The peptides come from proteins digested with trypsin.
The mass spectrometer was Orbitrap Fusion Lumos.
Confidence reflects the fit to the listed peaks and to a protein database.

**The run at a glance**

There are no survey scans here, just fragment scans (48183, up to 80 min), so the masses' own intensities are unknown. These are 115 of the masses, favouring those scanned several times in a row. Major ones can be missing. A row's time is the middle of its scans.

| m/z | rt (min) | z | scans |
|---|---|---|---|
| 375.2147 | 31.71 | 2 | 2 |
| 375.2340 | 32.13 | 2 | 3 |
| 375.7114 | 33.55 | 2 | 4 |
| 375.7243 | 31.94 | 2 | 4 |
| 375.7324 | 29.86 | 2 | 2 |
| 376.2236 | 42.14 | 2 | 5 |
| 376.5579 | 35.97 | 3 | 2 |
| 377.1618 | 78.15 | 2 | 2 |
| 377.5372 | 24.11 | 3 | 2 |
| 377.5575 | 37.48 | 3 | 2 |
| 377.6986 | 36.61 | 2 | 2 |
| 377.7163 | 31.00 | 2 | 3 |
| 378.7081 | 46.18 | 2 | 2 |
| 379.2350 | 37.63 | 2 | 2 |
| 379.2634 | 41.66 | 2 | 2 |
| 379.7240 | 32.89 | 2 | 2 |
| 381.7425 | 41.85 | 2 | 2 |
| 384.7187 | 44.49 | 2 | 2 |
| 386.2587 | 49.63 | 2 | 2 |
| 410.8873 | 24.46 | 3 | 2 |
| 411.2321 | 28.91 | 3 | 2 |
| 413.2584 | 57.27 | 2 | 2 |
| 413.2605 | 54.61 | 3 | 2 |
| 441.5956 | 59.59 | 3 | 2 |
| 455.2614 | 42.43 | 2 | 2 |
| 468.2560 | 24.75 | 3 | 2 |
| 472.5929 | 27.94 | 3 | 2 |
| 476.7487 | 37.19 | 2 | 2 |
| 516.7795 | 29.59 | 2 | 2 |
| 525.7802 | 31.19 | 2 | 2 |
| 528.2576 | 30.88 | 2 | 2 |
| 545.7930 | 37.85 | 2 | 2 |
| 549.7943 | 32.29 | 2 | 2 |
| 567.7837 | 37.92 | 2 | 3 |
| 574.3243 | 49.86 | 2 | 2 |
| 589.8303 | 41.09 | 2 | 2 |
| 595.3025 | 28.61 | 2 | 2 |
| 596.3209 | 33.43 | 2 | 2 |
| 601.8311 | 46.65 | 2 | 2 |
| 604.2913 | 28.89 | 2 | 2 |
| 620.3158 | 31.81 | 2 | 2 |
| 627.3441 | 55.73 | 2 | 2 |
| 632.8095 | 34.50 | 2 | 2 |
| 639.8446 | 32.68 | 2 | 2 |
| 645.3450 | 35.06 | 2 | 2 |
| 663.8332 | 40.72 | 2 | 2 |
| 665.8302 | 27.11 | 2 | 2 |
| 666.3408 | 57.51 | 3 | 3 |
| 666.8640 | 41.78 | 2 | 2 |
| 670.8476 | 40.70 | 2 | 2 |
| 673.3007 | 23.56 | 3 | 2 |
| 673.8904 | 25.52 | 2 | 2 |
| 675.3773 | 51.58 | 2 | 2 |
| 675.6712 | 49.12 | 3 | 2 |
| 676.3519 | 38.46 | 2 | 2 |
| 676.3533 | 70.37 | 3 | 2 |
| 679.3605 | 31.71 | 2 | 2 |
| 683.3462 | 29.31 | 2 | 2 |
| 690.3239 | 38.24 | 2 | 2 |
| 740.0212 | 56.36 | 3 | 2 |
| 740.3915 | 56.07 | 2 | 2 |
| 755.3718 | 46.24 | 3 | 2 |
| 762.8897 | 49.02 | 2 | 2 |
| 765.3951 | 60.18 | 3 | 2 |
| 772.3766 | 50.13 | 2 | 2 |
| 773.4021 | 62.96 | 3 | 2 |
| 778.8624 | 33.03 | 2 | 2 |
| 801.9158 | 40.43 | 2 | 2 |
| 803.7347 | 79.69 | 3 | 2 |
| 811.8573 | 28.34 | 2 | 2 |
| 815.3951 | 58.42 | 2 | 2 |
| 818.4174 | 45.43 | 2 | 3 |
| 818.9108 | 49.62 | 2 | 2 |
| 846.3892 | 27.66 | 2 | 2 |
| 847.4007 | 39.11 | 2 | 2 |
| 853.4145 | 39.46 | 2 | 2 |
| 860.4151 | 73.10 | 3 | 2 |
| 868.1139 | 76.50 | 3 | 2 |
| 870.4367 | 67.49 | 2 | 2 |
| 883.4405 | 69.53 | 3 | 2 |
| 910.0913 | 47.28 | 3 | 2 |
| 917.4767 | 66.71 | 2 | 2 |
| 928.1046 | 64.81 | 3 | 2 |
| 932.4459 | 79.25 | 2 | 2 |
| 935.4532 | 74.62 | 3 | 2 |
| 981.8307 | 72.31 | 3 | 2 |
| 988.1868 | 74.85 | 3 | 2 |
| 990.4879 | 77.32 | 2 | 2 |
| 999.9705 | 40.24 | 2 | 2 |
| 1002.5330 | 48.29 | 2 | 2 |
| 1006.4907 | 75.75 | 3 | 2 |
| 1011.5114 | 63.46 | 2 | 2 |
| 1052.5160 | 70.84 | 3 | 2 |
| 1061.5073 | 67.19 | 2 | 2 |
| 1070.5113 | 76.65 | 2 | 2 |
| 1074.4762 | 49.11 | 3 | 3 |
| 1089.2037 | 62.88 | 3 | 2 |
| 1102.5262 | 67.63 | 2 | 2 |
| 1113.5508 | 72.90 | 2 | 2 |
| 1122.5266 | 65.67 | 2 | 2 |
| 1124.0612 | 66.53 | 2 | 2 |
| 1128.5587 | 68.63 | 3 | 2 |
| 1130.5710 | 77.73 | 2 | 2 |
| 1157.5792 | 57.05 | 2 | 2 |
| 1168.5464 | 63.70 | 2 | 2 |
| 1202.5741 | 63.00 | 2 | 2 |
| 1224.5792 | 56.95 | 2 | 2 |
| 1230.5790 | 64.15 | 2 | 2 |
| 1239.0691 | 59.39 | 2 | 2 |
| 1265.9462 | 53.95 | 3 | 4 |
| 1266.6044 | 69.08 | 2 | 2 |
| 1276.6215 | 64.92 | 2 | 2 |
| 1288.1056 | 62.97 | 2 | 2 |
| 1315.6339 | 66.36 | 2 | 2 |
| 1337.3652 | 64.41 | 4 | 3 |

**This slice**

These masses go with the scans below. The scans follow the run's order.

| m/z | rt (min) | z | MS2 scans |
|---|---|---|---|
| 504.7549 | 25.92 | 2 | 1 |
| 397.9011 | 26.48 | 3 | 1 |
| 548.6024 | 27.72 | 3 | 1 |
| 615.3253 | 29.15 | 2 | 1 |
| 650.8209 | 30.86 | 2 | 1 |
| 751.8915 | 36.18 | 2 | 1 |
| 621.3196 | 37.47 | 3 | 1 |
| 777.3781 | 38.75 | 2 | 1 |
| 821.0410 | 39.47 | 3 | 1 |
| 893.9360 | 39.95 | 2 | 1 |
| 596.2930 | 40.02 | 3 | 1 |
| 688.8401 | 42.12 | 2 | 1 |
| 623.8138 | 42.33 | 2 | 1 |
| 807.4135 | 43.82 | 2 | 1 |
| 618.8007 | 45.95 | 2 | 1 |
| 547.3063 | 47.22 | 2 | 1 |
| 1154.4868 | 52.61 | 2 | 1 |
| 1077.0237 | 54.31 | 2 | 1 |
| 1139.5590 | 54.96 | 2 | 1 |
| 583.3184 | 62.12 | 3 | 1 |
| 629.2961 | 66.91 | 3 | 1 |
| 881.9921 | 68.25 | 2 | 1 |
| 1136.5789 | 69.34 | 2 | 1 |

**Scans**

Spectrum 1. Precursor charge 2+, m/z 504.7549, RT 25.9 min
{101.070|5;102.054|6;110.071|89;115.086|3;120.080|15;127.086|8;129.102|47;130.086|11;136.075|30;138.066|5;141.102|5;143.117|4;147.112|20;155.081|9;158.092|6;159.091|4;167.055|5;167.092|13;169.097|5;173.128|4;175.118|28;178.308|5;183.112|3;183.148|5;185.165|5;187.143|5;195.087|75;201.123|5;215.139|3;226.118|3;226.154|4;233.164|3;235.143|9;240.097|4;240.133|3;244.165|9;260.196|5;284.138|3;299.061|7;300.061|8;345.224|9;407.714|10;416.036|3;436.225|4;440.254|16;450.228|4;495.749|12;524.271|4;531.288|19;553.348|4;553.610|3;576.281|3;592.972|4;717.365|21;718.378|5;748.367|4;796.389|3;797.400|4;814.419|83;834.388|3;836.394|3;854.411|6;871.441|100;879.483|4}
Labelled peaks: y1 at 175.118, y3 at 345.224, y5 at 531.288, y6 at 717.365, y7 at 814.419, y7++ at 407.714, y8 at 871.441, y8++ at 436.225, b2 at 195.087, b8 at 834.388, y1-NH3 at 158.092, y7-NH3 at 797.400, y8-NH3 at 854.411, a2 at 167.092, precursor-H2O++ at 495.749, internal-GP-CO at 127.086, internal-GP at 155.081, internal-PW at 284.138, imm E at 102.054, imm H at 110.071, imm W at 159.091
Match: HGPWGEGLR (almost certain)

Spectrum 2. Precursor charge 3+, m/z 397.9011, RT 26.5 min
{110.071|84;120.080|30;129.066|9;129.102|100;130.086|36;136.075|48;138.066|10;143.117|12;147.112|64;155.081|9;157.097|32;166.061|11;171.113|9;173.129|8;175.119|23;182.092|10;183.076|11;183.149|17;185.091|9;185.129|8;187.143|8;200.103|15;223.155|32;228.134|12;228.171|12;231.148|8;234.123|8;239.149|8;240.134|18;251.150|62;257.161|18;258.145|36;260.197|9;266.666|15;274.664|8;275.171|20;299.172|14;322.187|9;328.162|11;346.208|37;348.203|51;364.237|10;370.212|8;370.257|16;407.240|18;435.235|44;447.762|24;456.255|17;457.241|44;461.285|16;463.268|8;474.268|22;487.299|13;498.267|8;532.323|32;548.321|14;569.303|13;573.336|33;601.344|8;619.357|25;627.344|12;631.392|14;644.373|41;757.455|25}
Labelled peaks: y1 at 147.112, y2 at 275.171, y3 at 346.208, y4 at 474.268, y5 at 573.336, y6 at 644.373, y7 at 757.455, y8++ at 447.762, b2 at 185.091, b4 at 435.235, b5 at 548.321, b5++ at 274.664, b6 at 619.357, y1-H2O at 129.102, y1-NH3 at 130.086, y2-H2O at 257.161, y2-NH3 at 258.145, y4-H2O at 456.255, y4-NH3 at 457.241, y6-NH3 at 627.344, b6-H2O at 601.344, a2 at 157.097, a4 at 407.240, internal-AV-CO at 143.117, internal-AV at 171.113, internal-IA at 185.129, internal-QA at 200.103, internal-LH-CO at 223.155, internal-VQ at 228.134, internal-LH at 251.150, internal-AVQ at 299.172, internal-HIA at 322.187, internal-QAQ at 328.162, internal-PLH at 348.203, internal-LHI at 364.237, internal-AVQA at 370.212, internal-PLHI at 461.285, internal-PLHIA at 532.323, internal-PLHIAV at 631.392, imm H at 110.071
Match: SPLHIAVQAQK (almost certain)

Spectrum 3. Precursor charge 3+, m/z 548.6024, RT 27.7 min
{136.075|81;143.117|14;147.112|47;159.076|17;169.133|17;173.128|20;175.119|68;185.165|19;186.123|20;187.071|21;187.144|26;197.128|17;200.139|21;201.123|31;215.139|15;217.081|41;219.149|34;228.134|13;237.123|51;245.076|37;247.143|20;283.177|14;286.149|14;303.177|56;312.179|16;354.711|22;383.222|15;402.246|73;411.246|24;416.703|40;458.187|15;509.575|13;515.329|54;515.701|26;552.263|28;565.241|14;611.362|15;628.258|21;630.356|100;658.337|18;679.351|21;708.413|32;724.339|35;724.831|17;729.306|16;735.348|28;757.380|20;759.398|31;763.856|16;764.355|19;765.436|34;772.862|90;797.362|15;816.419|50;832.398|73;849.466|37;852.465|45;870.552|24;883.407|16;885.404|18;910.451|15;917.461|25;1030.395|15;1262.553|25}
Labelled peaks: y1 at 175.119, y2 at 303.177, y3 at 402.246, y4 at 515.329, y5 at 630.356, y6 at 759.398, y7 at 816.419, y8 at 917.461, y11 at 1262.553, y13++ at 724.339, y14++ at 772.862, b2 at 197.128, b9 at 885.404, b11++ at 565.241, b14++ at 735.348, y2-NH3 at 286.149, y14-H2O++ at 763.856, y14-NH3++ at 764.355, a2 at 169.133, internal-PGK at 283.177, internal-PGKDDD at 628.258
Match: VPGKDDDTGEDLVQR (almost certain)

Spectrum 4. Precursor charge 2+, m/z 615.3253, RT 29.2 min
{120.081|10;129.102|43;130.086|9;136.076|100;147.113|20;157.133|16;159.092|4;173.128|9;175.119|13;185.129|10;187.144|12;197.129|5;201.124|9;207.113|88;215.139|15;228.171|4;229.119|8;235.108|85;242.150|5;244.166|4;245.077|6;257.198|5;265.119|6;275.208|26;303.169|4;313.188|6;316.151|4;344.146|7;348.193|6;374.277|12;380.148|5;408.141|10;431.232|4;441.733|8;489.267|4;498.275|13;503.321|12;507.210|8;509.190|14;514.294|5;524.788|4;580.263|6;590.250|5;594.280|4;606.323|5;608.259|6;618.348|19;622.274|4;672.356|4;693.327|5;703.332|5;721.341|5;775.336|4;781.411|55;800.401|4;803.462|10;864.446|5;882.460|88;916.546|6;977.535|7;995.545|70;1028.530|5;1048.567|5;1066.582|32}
Labelled peaks: y1 at 147.113, y2 at 275.208, y3 at 374.277, y4 at 503.321, y5 at 618.348, y6 at 781.411, y7 at 882.460, y7++ at 441.733, y8 at 995.545, y8++ at 498.275, y9 at 1066.582, b2 at 235.108, b3 at 348.193, y1-H2O at 129.102, y1-NH3 at 130.086, y2-H2O at 257.198, y7-H2O at 864.446, y8-H2O at 977.535, y8-H2O++ at 489.267, y9-H2O at 1048.567, y9-H2O++ at 524.788, b4-H2O at 431.232, a2 at 207.113, precursor-H2O++ at 606.323, internal-AL-CO at 157.133, internal-AL at 185.129, internal-LT-CO at 187.144, internal-LT-H2O at 197.129, internal-EV-CO at 201.124, internal-LT at 215.139, internal-VK at 228.171, internal-EV at 229.119, internal-DE at 245.077, internal-TY at 265.119, internal-DEV at 344.146, internal-TYD at 380.148, internal-YDE at 408.141, internal-YDEV at 507.210, internal-TYDE at 509.190, imm Y at 136.076
Match: YALTYDEVKK (almost certain)

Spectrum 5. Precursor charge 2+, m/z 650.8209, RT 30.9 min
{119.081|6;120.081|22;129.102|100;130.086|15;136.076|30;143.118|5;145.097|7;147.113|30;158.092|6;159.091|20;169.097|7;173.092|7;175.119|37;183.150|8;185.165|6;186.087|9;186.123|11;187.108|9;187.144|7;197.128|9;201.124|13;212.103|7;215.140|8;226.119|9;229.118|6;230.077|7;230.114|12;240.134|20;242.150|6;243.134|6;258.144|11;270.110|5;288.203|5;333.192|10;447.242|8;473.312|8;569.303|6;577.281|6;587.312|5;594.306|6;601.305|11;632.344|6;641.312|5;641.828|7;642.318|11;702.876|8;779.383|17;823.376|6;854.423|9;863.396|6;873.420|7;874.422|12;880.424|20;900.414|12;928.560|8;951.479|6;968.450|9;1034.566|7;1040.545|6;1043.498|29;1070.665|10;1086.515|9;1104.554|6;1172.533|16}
Labelled peaks: y1 at 147.113, y2 at 333.192, y3 at 447.242, y4 at 594.306, y6 at 779.383, y7 at 880.424, y8 at 1043.498, y9 at 1172.533, b2 at 258.144, b8 at 968.450, y1-H2O at 129.102, y1-NH3 at 130.086, y4-NH3 at 577.281, y7-NH3 at 863.396, b2-H2O at 240.134, precursor-NH3++ at 642.318, imm F at 120.081, imm Y at 136.076, imm W at 159.091
Match: KEYTGQFNWK (almost certain)

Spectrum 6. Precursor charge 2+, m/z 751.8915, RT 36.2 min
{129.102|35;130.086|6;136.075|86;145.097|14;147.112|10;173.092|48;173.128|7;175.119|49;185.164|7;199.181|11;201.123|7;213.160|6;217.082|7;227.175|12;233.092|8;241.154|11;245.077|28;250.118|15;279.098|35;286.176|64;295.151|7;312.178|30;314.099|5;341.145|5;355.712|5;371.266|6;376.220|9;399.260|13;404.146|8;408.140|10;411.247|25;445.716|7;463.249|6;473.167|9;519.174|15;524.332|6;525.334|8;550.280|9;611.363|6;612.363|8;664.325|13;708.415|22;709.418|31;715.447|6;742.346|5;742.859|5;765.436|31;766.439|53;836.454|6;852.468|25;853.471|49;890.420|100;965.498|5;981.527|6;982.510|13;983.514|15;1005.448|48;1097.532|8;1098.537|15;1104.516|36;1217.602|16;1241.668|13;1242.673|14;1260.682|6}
Labelled peaks: y1 at 147.112, y4 at 376.220, y5 at 463.249, y6 at 550.280, y7 at 664.325, y9 at 890.420, y9++ at 445.716, y10 at 1005.448, y11 at 1104.516, y12 at 1217.602, b2 at 173.092, b3 at 286.176, b4 at 399.260, y1-H2O at 129.102, y1-NH3 at 130.086, y2-NH3 at 201.123, a2 at 145.097, a4 at 371.266, internal-PEN at 341.145
Match: TALLVDPENSSSAAK (almost certain)

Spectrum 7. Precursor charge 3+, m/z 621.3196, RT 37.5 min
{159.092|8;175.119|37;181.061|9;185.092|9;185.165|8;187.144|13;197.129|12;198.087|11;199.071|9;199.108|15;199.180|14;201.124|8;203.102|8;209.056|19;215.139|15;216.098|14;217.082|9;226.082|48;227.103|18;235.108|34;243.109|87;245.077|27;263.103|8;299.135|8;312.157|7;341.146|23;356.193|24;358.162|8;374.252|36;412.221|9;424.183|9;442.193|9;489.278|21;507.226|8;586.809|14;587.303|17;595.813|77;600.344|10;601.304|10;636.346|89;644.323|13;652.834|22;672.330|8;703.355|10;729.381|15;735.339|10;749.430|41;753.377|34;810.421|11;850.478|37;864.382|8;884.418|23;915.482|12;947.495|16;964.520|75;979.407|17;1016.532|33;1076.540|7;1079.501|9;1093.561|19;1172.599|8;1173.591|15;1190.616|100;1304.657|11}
Labelled peaks: -
Match: unassigned

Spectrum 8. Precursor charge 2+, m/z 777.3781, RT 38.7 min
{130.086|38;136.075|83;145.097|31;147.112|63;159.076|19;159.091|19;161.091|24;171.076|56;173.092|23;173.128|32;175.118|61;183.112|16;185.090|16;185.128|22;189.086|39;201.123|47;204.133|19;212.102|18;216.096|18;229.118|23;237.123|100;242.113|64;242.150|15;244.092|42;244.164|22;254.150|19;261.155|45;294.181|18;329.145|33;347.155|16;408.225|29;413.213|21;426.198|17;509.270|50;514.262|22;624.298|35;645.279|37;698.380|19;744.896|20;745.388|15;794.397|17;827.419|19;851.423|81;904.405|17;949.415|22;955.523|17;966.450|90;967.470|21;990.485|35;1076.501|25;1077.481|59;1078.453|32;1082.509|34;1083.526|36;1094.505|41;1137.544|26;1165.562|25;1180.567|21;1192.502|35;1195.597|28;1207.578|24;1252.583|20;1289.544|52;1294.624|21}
Labelled peaks: -
Match: none found

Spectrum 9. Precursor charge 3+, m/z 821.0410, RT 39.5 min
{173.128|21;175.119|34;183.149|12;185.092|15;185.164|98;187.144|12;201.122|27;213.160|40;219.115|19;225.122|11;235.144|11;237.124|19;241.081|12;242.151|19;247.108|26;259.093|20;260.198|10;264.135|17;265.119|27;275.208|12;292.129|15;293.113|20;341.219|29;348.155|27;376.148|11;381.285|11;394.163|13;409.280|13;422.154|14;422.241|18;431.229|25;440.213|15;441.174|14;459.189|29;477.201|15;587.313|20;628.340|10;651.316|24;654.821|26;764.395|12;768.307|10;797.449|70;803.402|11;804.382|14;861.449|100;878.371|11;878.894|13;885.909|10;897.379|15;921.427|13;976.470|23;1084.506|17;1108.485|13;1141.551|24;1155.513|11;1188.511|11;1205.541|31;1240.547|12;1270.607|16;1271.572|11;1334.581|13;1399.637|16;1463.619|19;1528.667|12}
Labelled peaks: y2 at 275.208, y3 at 422.241, y5 at 651.316, y6 at 764.395, y7 at 861.449, y7++ at 431.229, y8 at 976.470, y11 at 1205.541, y12 at 1334.581, y13 at 1463.619, y15++ at 878.371, b2 at 213.160, b3 at 341.219, y7-CH4SO at 797.449, y11-CH4SO at 1141.551, y11-NH3 at 1188.511, y13-CH4SO at 1399.637, y14-CH4SO at 1528.667, b5-H2O at 587.313, a2 at 185.164, internal-TYE-H2O at 376.148, internal-TYE at 394.163, internal-YEE at 422.154, internal-DPLN at 440.213
Match: VLQYTTYEEEGGDDPLNDM[+15.9949]KK (almost certain)

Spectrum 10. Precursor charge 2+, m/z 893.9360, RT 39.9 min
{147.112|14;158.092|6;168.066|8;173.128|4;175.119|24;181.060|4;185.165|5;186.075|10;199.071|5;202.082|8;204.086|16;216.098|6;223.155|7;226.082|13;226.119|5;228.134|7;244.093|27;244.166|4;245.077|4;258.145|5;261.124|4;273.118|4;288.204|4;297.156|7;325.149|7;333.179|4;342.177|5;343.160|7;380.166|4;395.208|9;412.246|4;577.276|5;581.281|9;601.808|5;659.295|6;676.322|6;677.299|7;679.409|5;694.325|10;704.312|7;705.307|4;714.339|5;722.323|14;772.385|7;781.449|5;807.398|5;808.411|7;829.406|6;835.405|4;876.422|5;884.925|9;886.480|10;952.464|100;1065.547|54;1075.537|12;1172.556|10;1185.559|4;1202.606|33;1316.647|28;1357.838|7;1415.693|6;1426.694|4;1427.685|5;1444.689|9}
Labelled peaks: y1 at 175.119, y3 at 395.208, y4 at 581.281, y6 at 808.411, y8 at 952.464, y9 at 1065.547, y10 at 1202.606, y10++ at 601.808, y11 at 1316.647, y13++ at 772.385, y14++ at 829.406, b2 at 244.093, b3 at 343.160, b6 at 722.323, b7 at 835.405, y1-NH3 at 158.092, y12-H2O at 1426.694, y12-NH3 at 1427.685, y12-NH3++ at 714.339, b2-H2O at 226.082, b3-H2O at 325.149, b6-H2O at 704.312, a2 at 216.098, a6 at 694.325, precursor-H2O++ at 884.925, internal-VQ at 228.134, internal-IGS at 258.145, internal-NVQ at 342.177, internal-QNH at 380.166
Match: ENVQNHIGSLNWGYR (almost certain)

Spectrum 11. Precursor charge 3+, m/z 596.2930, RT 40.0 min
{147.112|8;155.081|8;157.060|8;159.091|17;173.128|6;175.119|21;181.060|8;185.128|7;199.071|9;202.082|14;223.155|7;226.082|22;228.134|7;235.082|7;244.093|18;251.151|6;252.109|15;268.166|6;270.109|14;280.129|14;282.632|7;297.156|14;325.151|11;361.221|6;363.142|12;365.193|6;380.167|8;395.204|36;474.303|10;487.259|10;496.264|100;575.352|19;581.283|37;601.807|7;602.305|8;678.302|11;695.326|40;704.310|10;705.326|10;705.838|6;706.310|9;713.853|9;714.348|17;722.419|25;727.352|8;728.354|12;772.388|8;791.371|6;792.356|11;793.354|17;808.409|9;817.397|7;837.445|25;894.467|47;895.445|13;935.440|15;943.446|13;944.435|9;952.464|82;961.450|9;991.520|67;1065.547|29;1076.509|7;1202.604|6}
The same neutral mass as scan 10, in a different charge state and at about the same time. The peaks in common include scan 10's y3, y4, y6, y8, y9, y10, y10++ and y13++.
Labelled peaks: y1 at 175.119, y3 at 395.204, y4 at 581.283, y5 at 695.326, y6 at 808.409, y7 at 895.445, y8 at 952.464, y9 at 1065.547, y10 at 1202.604, y10++ at 601.807, y13++ at 772.388, b2 at 244.093, y4-NH3++ at 282.632, y5-NH3 at 678.302, y8-NH3 at 935.440, y12-H2O++ at 713.853, y12-NH3++ at 714.348, b2-H2O at 226.082, b3-H2O at 325.151, b6-H2O at 704.310, b7-H2O at 817.397, b9-H2O at 961.450, internal-HI-CO at 223.155, internal-VQ at 228.134, internal-HI at 251.151, internal-NH at 252.109, internal-NHI at 365.193, internal-QNH at 380.167, imm W at 159.091, y10++ 13C at 602.305
Match: ENVQNHIGSLNWGYR (almost certain)

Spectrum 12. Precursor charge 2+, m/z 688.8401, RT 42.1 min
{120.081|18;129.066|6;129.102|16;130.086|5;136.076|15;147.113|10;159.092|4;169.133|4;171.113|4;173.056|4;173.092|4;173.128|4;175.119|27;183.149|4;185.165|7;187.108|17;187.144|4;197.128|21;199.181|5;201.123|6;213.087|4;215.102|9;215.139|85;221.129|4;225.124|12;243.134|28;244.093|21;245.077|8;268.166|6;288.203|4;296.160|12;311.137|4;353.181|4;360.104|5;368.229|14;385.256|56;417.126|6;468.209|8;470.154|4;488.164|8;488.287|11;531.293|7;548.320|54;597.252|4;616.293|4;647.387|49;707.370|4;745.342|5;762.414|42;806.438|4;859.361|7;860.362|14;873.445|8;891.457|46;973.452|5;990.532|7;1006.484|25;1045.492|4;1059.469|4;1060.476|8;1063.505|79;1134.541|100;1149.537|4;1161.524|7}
Labelled peaks: y1 at 175.119, y2 at 288.203, y3 at 385.256, y4 at 548.320, y5 at 647.387, y6 at 762.414, y7 at 891.457, y8 at 1006.484, y9 at 1063.505, y10 at 1134.541, b2 at 243.134, y3-NH3 at 368.229, y4-NH3 at 531.293, y7-H2O at 873.445, y9-H2O at 1045.492, b2-H2O at 225.124, b3-H2O at 296.160, b4-H2O at 353.181, b5-H2O at 468.209, b6-H2O at 597.252, a2 at 215.139, internal-AG at 129.066, internal-GD at 173.056, internal-DV-CO at 187.108, internal-DV at 215.102, internal-AGD at 244.093, internal-DE at 245.077, internal-DED at 360.104, internal-GDED at 417.126, imm Y at 136.076
Match: ELAGDEDVYPLR (almost certain)

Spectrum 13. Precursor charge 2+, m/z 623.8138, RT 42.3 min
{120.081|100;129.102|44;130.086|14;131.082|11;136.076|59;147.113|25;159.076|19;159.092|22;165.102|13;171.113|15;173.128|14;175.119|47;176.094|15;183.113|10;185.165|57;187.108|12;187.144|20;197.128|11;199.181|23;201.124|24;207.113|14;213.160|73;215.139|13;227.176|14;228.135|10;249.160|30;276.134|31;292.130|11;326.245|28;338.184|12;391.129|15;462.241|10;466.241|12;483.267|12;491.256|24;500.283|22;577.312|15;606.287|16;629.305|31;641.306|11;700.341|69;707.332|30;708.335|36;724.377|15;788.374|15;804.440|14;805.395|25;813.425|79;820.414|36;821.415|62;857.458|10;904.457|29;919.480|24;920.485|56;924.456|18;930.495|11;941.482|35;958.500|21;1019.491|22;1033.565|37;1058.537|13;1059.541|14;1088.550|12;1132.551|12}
Labelled peaks: y1 at 175.119, y2 at 338.184, y3 at 466.241, y4 at 629.305, y5 at 700.341, y6 at 813.425, y7 at 941.482, y8 at 1088.550, b2 at 159.076, y7-NH3 at 924.456, a2 at 131.082, imm F at 120.081, imm Y at 136.076
Match: SAFQLAYQYR (almost certain)

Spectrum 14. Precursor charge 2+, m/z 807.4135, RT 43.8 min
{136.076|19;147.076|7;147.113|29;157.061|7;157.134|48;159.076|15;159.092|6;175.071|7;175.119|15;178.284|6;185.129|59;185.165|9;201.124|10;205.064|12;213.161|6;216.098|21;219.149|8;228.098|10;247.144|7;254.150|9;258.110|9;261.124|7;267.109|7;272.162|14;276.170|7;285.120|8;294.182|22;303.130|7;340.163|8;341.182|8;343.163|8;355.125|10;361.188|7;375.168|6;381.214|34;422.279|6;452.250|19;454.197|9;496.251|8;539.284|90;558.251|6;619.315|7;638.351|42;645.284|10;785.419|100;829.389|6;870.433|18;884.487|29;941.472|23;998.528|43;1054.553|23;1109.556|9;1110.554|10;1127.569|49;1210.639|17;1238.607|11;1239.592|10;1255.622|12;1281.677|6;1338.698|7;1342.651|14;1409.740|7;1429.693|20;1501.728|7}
Labelled peaks: y1 at 147.113, y2 at 294.182, y3 at 381.214, y4 at 452.250, y5 at 539.284, y6 at 638.351, y7 at 785.419, y8 at 884.487, y9 at 998.528, y10 at 1127.569, y11 at 1255.622, y12 at 1342.651, y13 at 1429.693, b2 at 185.129, b3 at 272.162, y2-H2O at 276.170, y10-H2O at 1109.556, y10-NH3 at 1110.554, y11-NH3 at 1238.607, y11-H2O++ at 619.315, b3-H2O at 254.150, b4-H2O at 341.182, a2 at 157.134, internal-SS-CO at 147.076, internal-SS-H2O at 157.061, internal-AS at 159.076, internal-SS at 175.071, internal-SQ at 216.098, internal-VF-CO at 219.149, internal-VF at 247.144, internal-QE at 258.110, internal-SSQ-H2O at 285.120, internal-SSQ at 303.130, internal-ENV at 343.163, internal-NVF at 361.188
Match: IASSQENVFVSASFK (almost certain)
Probably co-isolated: GM[+15.9949]AGAGVLAGFDEFKK [z=2] - b2 at 205.064, y3 at 422.279, y7 at 870.433, y8 at 941.472, y9 at 1054.553, y11 at 1210.639, y12 at 1281.677, y13 at 1338.698, y14 at 1409.740

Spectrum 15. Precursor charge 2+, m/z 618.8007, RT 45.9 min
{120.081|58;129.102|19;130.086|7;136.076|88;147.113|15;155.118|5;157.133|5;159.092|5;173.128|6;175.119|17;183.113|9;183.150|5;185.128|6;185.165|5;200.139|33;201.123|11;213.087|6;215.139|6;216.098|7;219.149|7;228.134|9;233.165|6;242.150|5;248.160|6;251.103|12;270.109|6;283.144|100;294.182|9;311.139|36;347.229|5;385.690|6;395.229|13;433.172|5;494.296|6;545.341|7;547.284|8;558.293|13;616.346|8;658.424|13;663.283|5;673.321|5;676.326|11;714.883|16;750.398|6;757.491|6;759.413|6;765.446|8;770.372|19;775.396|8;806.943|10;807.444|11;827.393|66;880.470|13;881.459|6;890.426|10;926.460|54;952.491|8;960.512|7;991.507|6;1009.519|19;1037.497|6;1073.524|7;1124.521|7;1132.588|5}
Labelled peaks: y1 at 147.113, y2 at 294.182, y3 at 395.229, y4 at 558.293, y5 at 673.321, y6 at 770.372, y6++ at 385.690, y7 at 827.393, y8 at 926.460, y9 at 1073.524, b2 at 311.139, y1-H2O at 129.102, y1-NH3 at 130.086, a2 at 283.144, internal-PD at 213.087, internal-GPD at 270.109, internal-GPDY at 433.172, imm F at 120.081, imm Y at 136.076
Match: YFVGPDYTFK (almost certain)

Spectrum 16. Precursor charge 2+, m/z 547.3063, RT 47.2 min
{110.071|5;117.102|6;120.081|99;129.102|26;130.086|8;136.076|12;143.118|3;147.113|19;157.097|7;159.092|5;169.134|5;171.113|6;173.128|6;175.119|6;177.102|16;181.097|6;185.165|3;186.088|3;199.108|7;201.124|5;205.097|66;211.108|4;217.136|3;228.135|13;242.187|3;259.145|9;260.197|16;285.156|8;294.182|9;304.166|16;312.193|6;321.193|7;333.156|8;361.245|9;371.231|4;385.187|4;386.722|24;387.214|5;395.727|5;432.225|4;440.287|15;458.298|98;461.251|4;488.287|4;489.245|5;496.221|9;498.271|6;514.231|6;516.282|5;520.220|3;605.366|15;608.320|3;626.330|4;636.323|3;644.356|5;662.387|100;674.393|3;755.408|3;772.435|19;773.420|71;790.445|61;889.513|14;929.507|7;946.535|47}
Labelled peaks: y1 at 147.113, y2 at 260.197, y3 at 361.245, y4 at 458.298, y5 at 605.366, y6 at 662.387, y7 at 790.445, y7++ at 395.727, y8 at 889.513, y9 at 946.535, b2 at 205.097, b3 at 304.166, b4 at 432.225, b5 at 489.245, y1-H2O at 129.102, y1-NH3 at 130.086, y2-H2O at 242.187, y4-H2O at 440.287, y5-H2O++ at 294.182, y7-H2O at 772.435, y7-NH3 at 773.420, y7-H2O++ at 386.722, y7-NH3++ at 387.214, y9-NH3 at 929.507, a2 at 177.102, a5 at 461.251, internal-GV at 157.097, internal-PT-CO at 171.113, internal-PT-H2O at 181.097, internal-QG at 186.088, internal-PT at 199.108, internal-VQ at 228.135, internal-GVQ at 285.156, internal-PTL at 312.193, internal-QGF at 333.156, imm F at 120.081
Match: FGVQGFPTLK (almost certain)

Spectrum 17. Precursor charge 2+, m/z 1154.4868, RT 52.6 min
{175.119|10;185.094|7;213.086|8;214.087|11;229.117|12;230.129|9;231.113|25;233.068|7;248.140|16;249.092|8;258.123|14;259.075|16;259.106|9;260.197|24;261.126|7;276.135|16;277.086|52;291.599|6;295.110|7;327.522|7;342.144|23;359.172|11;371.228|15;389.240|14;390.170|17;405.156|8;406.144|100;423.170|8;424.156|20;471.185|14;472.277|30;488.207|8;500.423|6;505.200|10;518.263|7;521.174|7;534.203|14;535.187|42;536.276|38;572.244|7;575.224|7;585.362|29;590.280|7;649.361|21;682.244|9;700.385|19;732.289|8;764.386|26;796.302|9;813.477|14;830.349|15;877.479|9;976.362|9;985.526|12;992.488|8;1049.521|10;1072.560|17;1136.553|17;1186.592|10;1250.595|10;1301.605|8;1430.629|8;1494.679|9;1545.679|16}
Labelled peaks: y2 at 260.197, y3 at 389.240, y4 at 536.276, y5 at 649.361, y6 at 764.386, y7 at 877.479, y9 at 1049.521, y10 at 1136.553, y11 at 1250.595, b2 at 276.135, b3 at 423.170, y3-H2O at 371.228, y4-CH4SO at 472.277, y4-H2O at 518.263, y5-CH4SO at 585.362, y6-CH4SO at 700.385, y7-CH4SO at 813.477, y9-CH4SO at 985.526, y10-CH4SO at 1072.560, y11-CH4SO at 1186.592, b2-H2O at 258.123, b2-NH3 at 259.106, b3-CH4SO at 359.172, b3-H2O at 405.156, b3-NH3 at 406.144, b4-H2O at 534.203, b4-NH3 at 535.187, b6-H2O at 796.302, a2 at 248.140, internal-DI at 229.117, internal-M[+15.9949]E-CO at 249.092, internal-M[+15.9949]E-H2O at 259.075, internal-IM[+15.9949] at 261.126, internal-M[+15.9949]E at 277.086, internal-FM[+15.9949] at 295.110, internal-IM[+15.9949]E at 390.170, internal-FM[+15.9949]E at 424.156, internal-DIM[+15.9949]E at 505.200
Match: QFM[+15.9949]EFDEDNSGDIDIM[+15.9949]ELK (almost certain)

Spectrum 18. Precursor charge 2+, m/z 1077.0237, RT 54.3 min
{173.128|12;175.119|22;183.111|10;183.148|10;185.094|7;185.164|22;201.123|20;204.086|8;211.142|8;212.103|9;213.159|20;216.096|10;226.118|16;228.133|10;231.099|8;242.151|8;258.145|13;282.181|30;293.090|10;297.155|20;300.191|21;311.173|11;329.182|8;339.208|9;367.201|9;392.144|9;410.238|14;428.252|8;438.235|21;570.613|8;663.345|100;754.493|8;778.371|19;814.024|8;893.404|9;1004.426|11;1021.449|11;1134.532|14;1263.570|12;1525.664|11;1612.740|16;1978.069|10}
Labelled peaks: y3 at 367.201, y4 at 438.235, y6 at 663.345, y7 at 778.371, y8 at 893.404, y9 at 1021.449, y10 at 1134.532, y11 at 1263.570, y13 at 1525.664, y14 at 1612.740, b2 at 213.159, b3 at 300.191, y9-NH3 at 1004.426, b3-H2O at 282.181, a2 at 185.164, internal-LS-CO at 173.128, internal-LS-H2O at 183.111, internal-LS at 201.123, internal-GAS at 216.096, internal-PQ at 226.118, internal-LQ at 242.151, internal-SIG at 258.145, internal-PQA at 297.155, internal-SIGA at 329.182, internal-FDE at 392.144
Match: VLSIGASFDELQDDPQAGYK (almost certain)

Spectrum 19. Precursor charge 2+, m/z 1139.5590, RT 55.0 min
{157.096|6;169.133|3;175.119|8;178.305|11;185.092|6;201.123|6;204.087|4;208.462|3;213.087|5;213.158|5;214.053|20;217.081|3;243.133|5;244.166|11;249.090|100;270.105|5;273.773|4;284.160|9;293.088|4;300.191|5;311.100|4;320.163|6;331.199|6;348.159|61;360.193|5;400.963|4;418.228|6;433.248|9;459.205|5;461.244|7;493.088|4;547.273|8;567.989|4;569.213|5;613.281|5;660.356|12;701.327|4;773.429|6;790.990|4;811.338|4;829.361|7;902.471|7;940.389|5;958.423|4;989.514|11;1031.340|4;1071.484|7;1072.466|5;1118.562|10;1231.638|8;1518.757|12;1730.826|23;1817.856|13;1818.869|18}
Labelled peaks: y2 at 244.166, y3 at 331.199, y10 at 1118.562, y11 at 1231.638, y14 at 1518.757, y16 at 1730.826, y17 at 1817.856, b2 at 249.090, b3 at 348.159, b4 at 461.244, b2-CH4SO at 185.092, b3-CH4SO at 284.160, a3 at 320.163, a4 at 433.248, internal-IS at 201.123, internal-PD at 213.087, internal-SE at 217.081, internal-EL at 243.133, internal-VIS at 300.191, internal-M[+15.9949]VI at 360.193, internal-PDGTEL at 613.281, y17 13C at 1818.869
Match: TM[+15.9949]VISPDGTELDSEIIETSPK (highly likely)

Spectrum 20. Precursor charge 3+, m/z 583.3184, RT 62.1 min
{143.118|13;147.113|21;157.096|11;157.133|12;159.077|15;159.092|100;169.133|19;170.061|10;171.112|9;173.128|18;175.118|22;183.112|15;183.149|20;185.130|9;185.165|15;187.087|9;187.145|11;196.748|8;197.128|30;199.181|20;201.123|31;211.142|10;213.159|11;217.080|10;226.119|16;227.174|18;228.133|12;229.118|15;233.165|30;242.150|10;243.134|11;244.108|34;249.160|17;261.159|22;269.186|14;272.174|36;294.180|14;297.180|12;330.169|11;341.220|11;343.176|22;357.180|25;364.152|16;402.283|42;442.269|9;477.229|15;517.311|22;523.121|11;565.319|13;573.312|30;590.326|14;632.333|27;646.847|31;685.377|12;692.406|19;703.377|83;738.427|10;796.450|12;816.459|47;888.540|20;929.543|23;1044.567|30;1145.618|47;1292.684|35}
Labelled peaks: y1 at 147.113, y3 at 402.283, y4 at 517.311, y7 at 816.459, y8 at 929.543, y9 at 1044.567, y10 at 1145.618, y10++ at 573.312, y11 at 1292.684, y11++ at 646.847, b2 at 157.096, b3 at 343.176, internal-VA-CO at 143.118, internal-VA at 171.112, internal-LV-CO at 185.165, internal-DL-CO at 201.123, internal-LV at 213.159, internal-DL at 229.118, internal-IF-CO at 233.165, internal-GW at 244.108, internal-IF at 261.159, internal-TDL at 330.169, internal-FTD at 364.152, imm W at 159.092
Match: VGWIFTDLVAEDVRK (almost certain)

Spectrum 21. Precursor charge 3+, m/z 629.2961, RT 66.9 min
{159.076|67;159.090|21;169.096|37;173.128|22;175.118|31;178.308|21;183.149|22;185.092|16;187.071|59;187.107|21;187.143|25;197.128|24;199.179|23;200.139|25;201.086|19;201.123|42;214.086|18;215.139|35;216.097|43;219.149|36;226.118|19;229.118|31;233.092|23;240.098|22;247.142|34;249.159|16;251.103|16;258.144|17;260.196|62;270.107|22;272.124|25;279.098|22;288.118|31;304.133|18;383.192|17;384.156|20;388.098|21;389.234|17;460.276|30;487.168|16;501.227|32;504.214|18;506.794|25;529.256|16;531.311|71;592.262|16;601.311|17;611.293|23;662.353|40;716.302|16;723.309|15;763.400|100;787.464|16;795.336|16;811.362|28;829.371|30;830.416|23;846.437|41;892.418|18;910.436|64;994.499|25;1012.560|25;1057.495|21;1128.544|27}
Labelled peaks: y2 at 260.196, y3 at 389.234, y4 at 460.276, y5 at 531.311, y6 at 662.353, y7 at 763.400, y8 at 910.436, y9 at 1057.495, y9++ at 529.256, y10 at 1128.544, b2 at 187.071, b3 at 288.118, b5 at 501.227, b8 at 829.371, y8-CH4SO at 846.437, y8-H2O at 892.418, b3-H2O at 270.107, b4-H2O at 384.156, b8-H2O at 811.362, a2 at 159.076, internal-AE at 201.086, internal-VE-CO at 201.123, internal-TN at 216.097, internal-VE at 229.118, internal-AAE at 272.124, internal-TMA at 304.133
Match: N[+0.9840]ATNVEQAFM[+15.9949]TMAAEIK (almost certain)

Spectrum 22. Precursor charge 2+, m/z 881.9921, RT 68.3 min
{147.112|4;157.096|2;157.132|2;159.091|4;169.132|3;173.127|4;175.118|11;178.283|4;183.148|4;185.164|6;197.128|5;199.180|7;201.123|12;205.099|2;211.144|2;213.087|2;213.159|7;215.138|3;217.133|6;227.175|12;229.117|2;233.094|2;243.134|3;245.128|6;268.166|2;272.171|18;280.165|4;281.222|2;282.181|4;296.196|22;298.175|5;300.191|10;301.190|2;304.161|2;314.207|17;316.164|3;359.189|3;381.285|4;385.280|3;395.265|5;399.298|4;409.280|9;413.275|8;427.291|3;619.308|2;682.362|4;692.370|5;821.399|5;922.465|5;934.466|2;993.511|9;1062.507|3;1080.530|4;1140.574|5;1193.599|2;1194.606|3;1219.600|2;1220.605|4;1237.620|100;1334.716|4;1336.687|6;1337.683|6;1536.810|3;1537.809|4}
Labelled peaks: y1 at 175.118, y2 at 304.161, y5 at 692.370, y6 at 821.399, y7 at 922.465, y8 at 993.511, y9 at 1140.574, y10 at 1237.620, y10++ at 619.308, y11 at 1336.687, y13 at 1536.810, b2 at 227.175, b3 at 314.207, b4 at 427.291, y10-H2O at 1219.600, y10-NH3 at 1220.605, b3-H2O at 296.196, b4-H2O at 409.280, a2 at 199.180, a4 at 399.298, internal-VP-CO at 169.132, internal-LS-CO at 173.127, internal-LV-CO at 185.164, internal-VP at 197.128, internal-LS at 201.123, internal-LV at 213.159, internal-LE-CO at 215.138, internal-PF-CO at 217.133, internal-LE at 243.134, internal-PF at 245.128, internal-SLV-H2O at 282.181, internal-SLV at 300.191, internal-PFA at 316.164, internal-LSLV at 413.275, y11 13C at 1337.683, y13 13C at 1537.809
Match: LLSLVPFATEFQLER (almost certain)

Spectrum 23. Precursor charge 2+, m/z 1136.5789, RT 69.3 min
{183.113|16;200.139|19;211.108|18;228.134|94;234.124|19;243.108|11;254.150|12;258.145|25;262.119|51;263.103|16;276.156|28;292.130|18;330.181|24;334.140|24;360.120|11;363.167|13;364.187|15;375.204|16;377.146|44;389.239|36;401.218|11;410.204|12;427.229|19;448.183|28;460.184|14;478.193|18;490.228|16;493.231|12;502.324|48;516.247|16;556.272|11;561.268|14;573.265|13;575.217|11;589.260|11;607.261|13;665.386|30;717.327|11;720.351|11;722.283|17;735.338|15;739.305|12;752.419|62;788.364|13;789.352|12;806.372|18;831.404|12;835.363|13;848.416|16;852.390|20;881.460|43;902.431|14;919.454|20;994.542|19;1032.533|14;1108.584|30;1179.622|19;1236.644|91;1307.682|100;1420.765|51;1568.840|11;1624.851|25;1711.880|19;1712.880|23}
Labelled peaks: y2 at 276.156, y3 at 389.239, y4 at 502.324, y5 at 665.386, y6 at 752.419, y7 at 881.460, y8 at 994.542, y9 at 1108.584, y10 at 1179.622, y11 at 1236.644, y12 at 1307.682, y13 at 1420.765, y15 at 1624.851, y16 at 1711.880, b2 at 228.134, b3 at 375.204, b4 at 490.228, b5 at 561.268, b8 at 852.390, y2-H2O at 258.145, b2-NH3 at 211.108, b8-NH3 at 835.363, a2 at 200.139, internal-NF-CO at 234.124, internal-GAN at 243.108, internal-NF at 262.119, internal-FD at 263.103, internal-SGF at 292.130, internal-FDA at 334.140, internal-ASGF at 363.167, internal-SYL at 364.187, internal-NFD at 377.146, internal-NFDA at 448.183, internal-IESY at 493.231, y16 13C at 1712.880
Match: INFDASGFIAGANIESYLLEK (almost certain)

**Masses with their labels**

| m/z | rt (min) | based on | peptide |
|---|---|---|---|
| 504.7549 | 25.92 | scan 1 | HGPWGEGLR |
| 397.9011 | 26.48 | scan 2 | SPLHIAVQAQK |
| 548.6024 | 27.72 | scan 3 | VPGKDDDTGEDLVQR |
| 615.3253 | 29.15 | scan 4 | YALTYDEVKK |
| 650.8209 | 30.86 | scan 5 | KEYTGQFNWK |
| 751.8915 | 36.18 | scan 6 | TALLVDPENSSSAAK |
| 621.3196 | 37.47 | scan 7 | not assigned |
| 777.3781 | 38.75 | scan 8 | not assigned |
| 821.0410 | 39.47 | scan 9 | VLQYTTYEEEGGDDPLNDM[+15.9949]KK |
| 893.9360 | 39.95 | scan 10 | ENVQNHIGSLNWGYR |
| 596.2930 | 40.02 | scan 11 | ENVQNHIGSLNWGYR |
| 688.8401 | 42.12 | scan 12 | ELAGDEDVYPLR |
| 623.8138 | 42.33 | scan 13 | SAFQLAYQYR |
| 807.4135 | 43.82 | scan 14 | IASSQENVFVSASFK |
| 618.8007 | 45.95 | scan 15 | YFVGPDYTFK |
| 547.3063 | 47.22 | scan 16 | FGVQGFPTLK |
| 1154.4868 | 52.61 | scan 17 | QFM[+15.9949]EFDEDNSGDIDIM[+15.9949]ELK |
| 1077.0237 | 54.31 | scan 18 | VLSIGASFDELQDDPQAGYK |
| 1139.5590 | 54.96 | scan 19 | TM[+15.9949]VISPDGTELDSEIIETSPK |
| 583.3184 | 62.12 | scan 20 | VGWIFTDLVAEDVRK |
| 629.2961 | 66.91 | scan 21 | N[+0.9840]ATNVEQAFM[+15.9949]TMAAEIK |
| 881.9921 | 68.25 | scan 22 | LLSLVPFATEFQLER |
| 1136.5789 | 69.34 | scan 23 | INFDASGFIAGANIESYLLEK |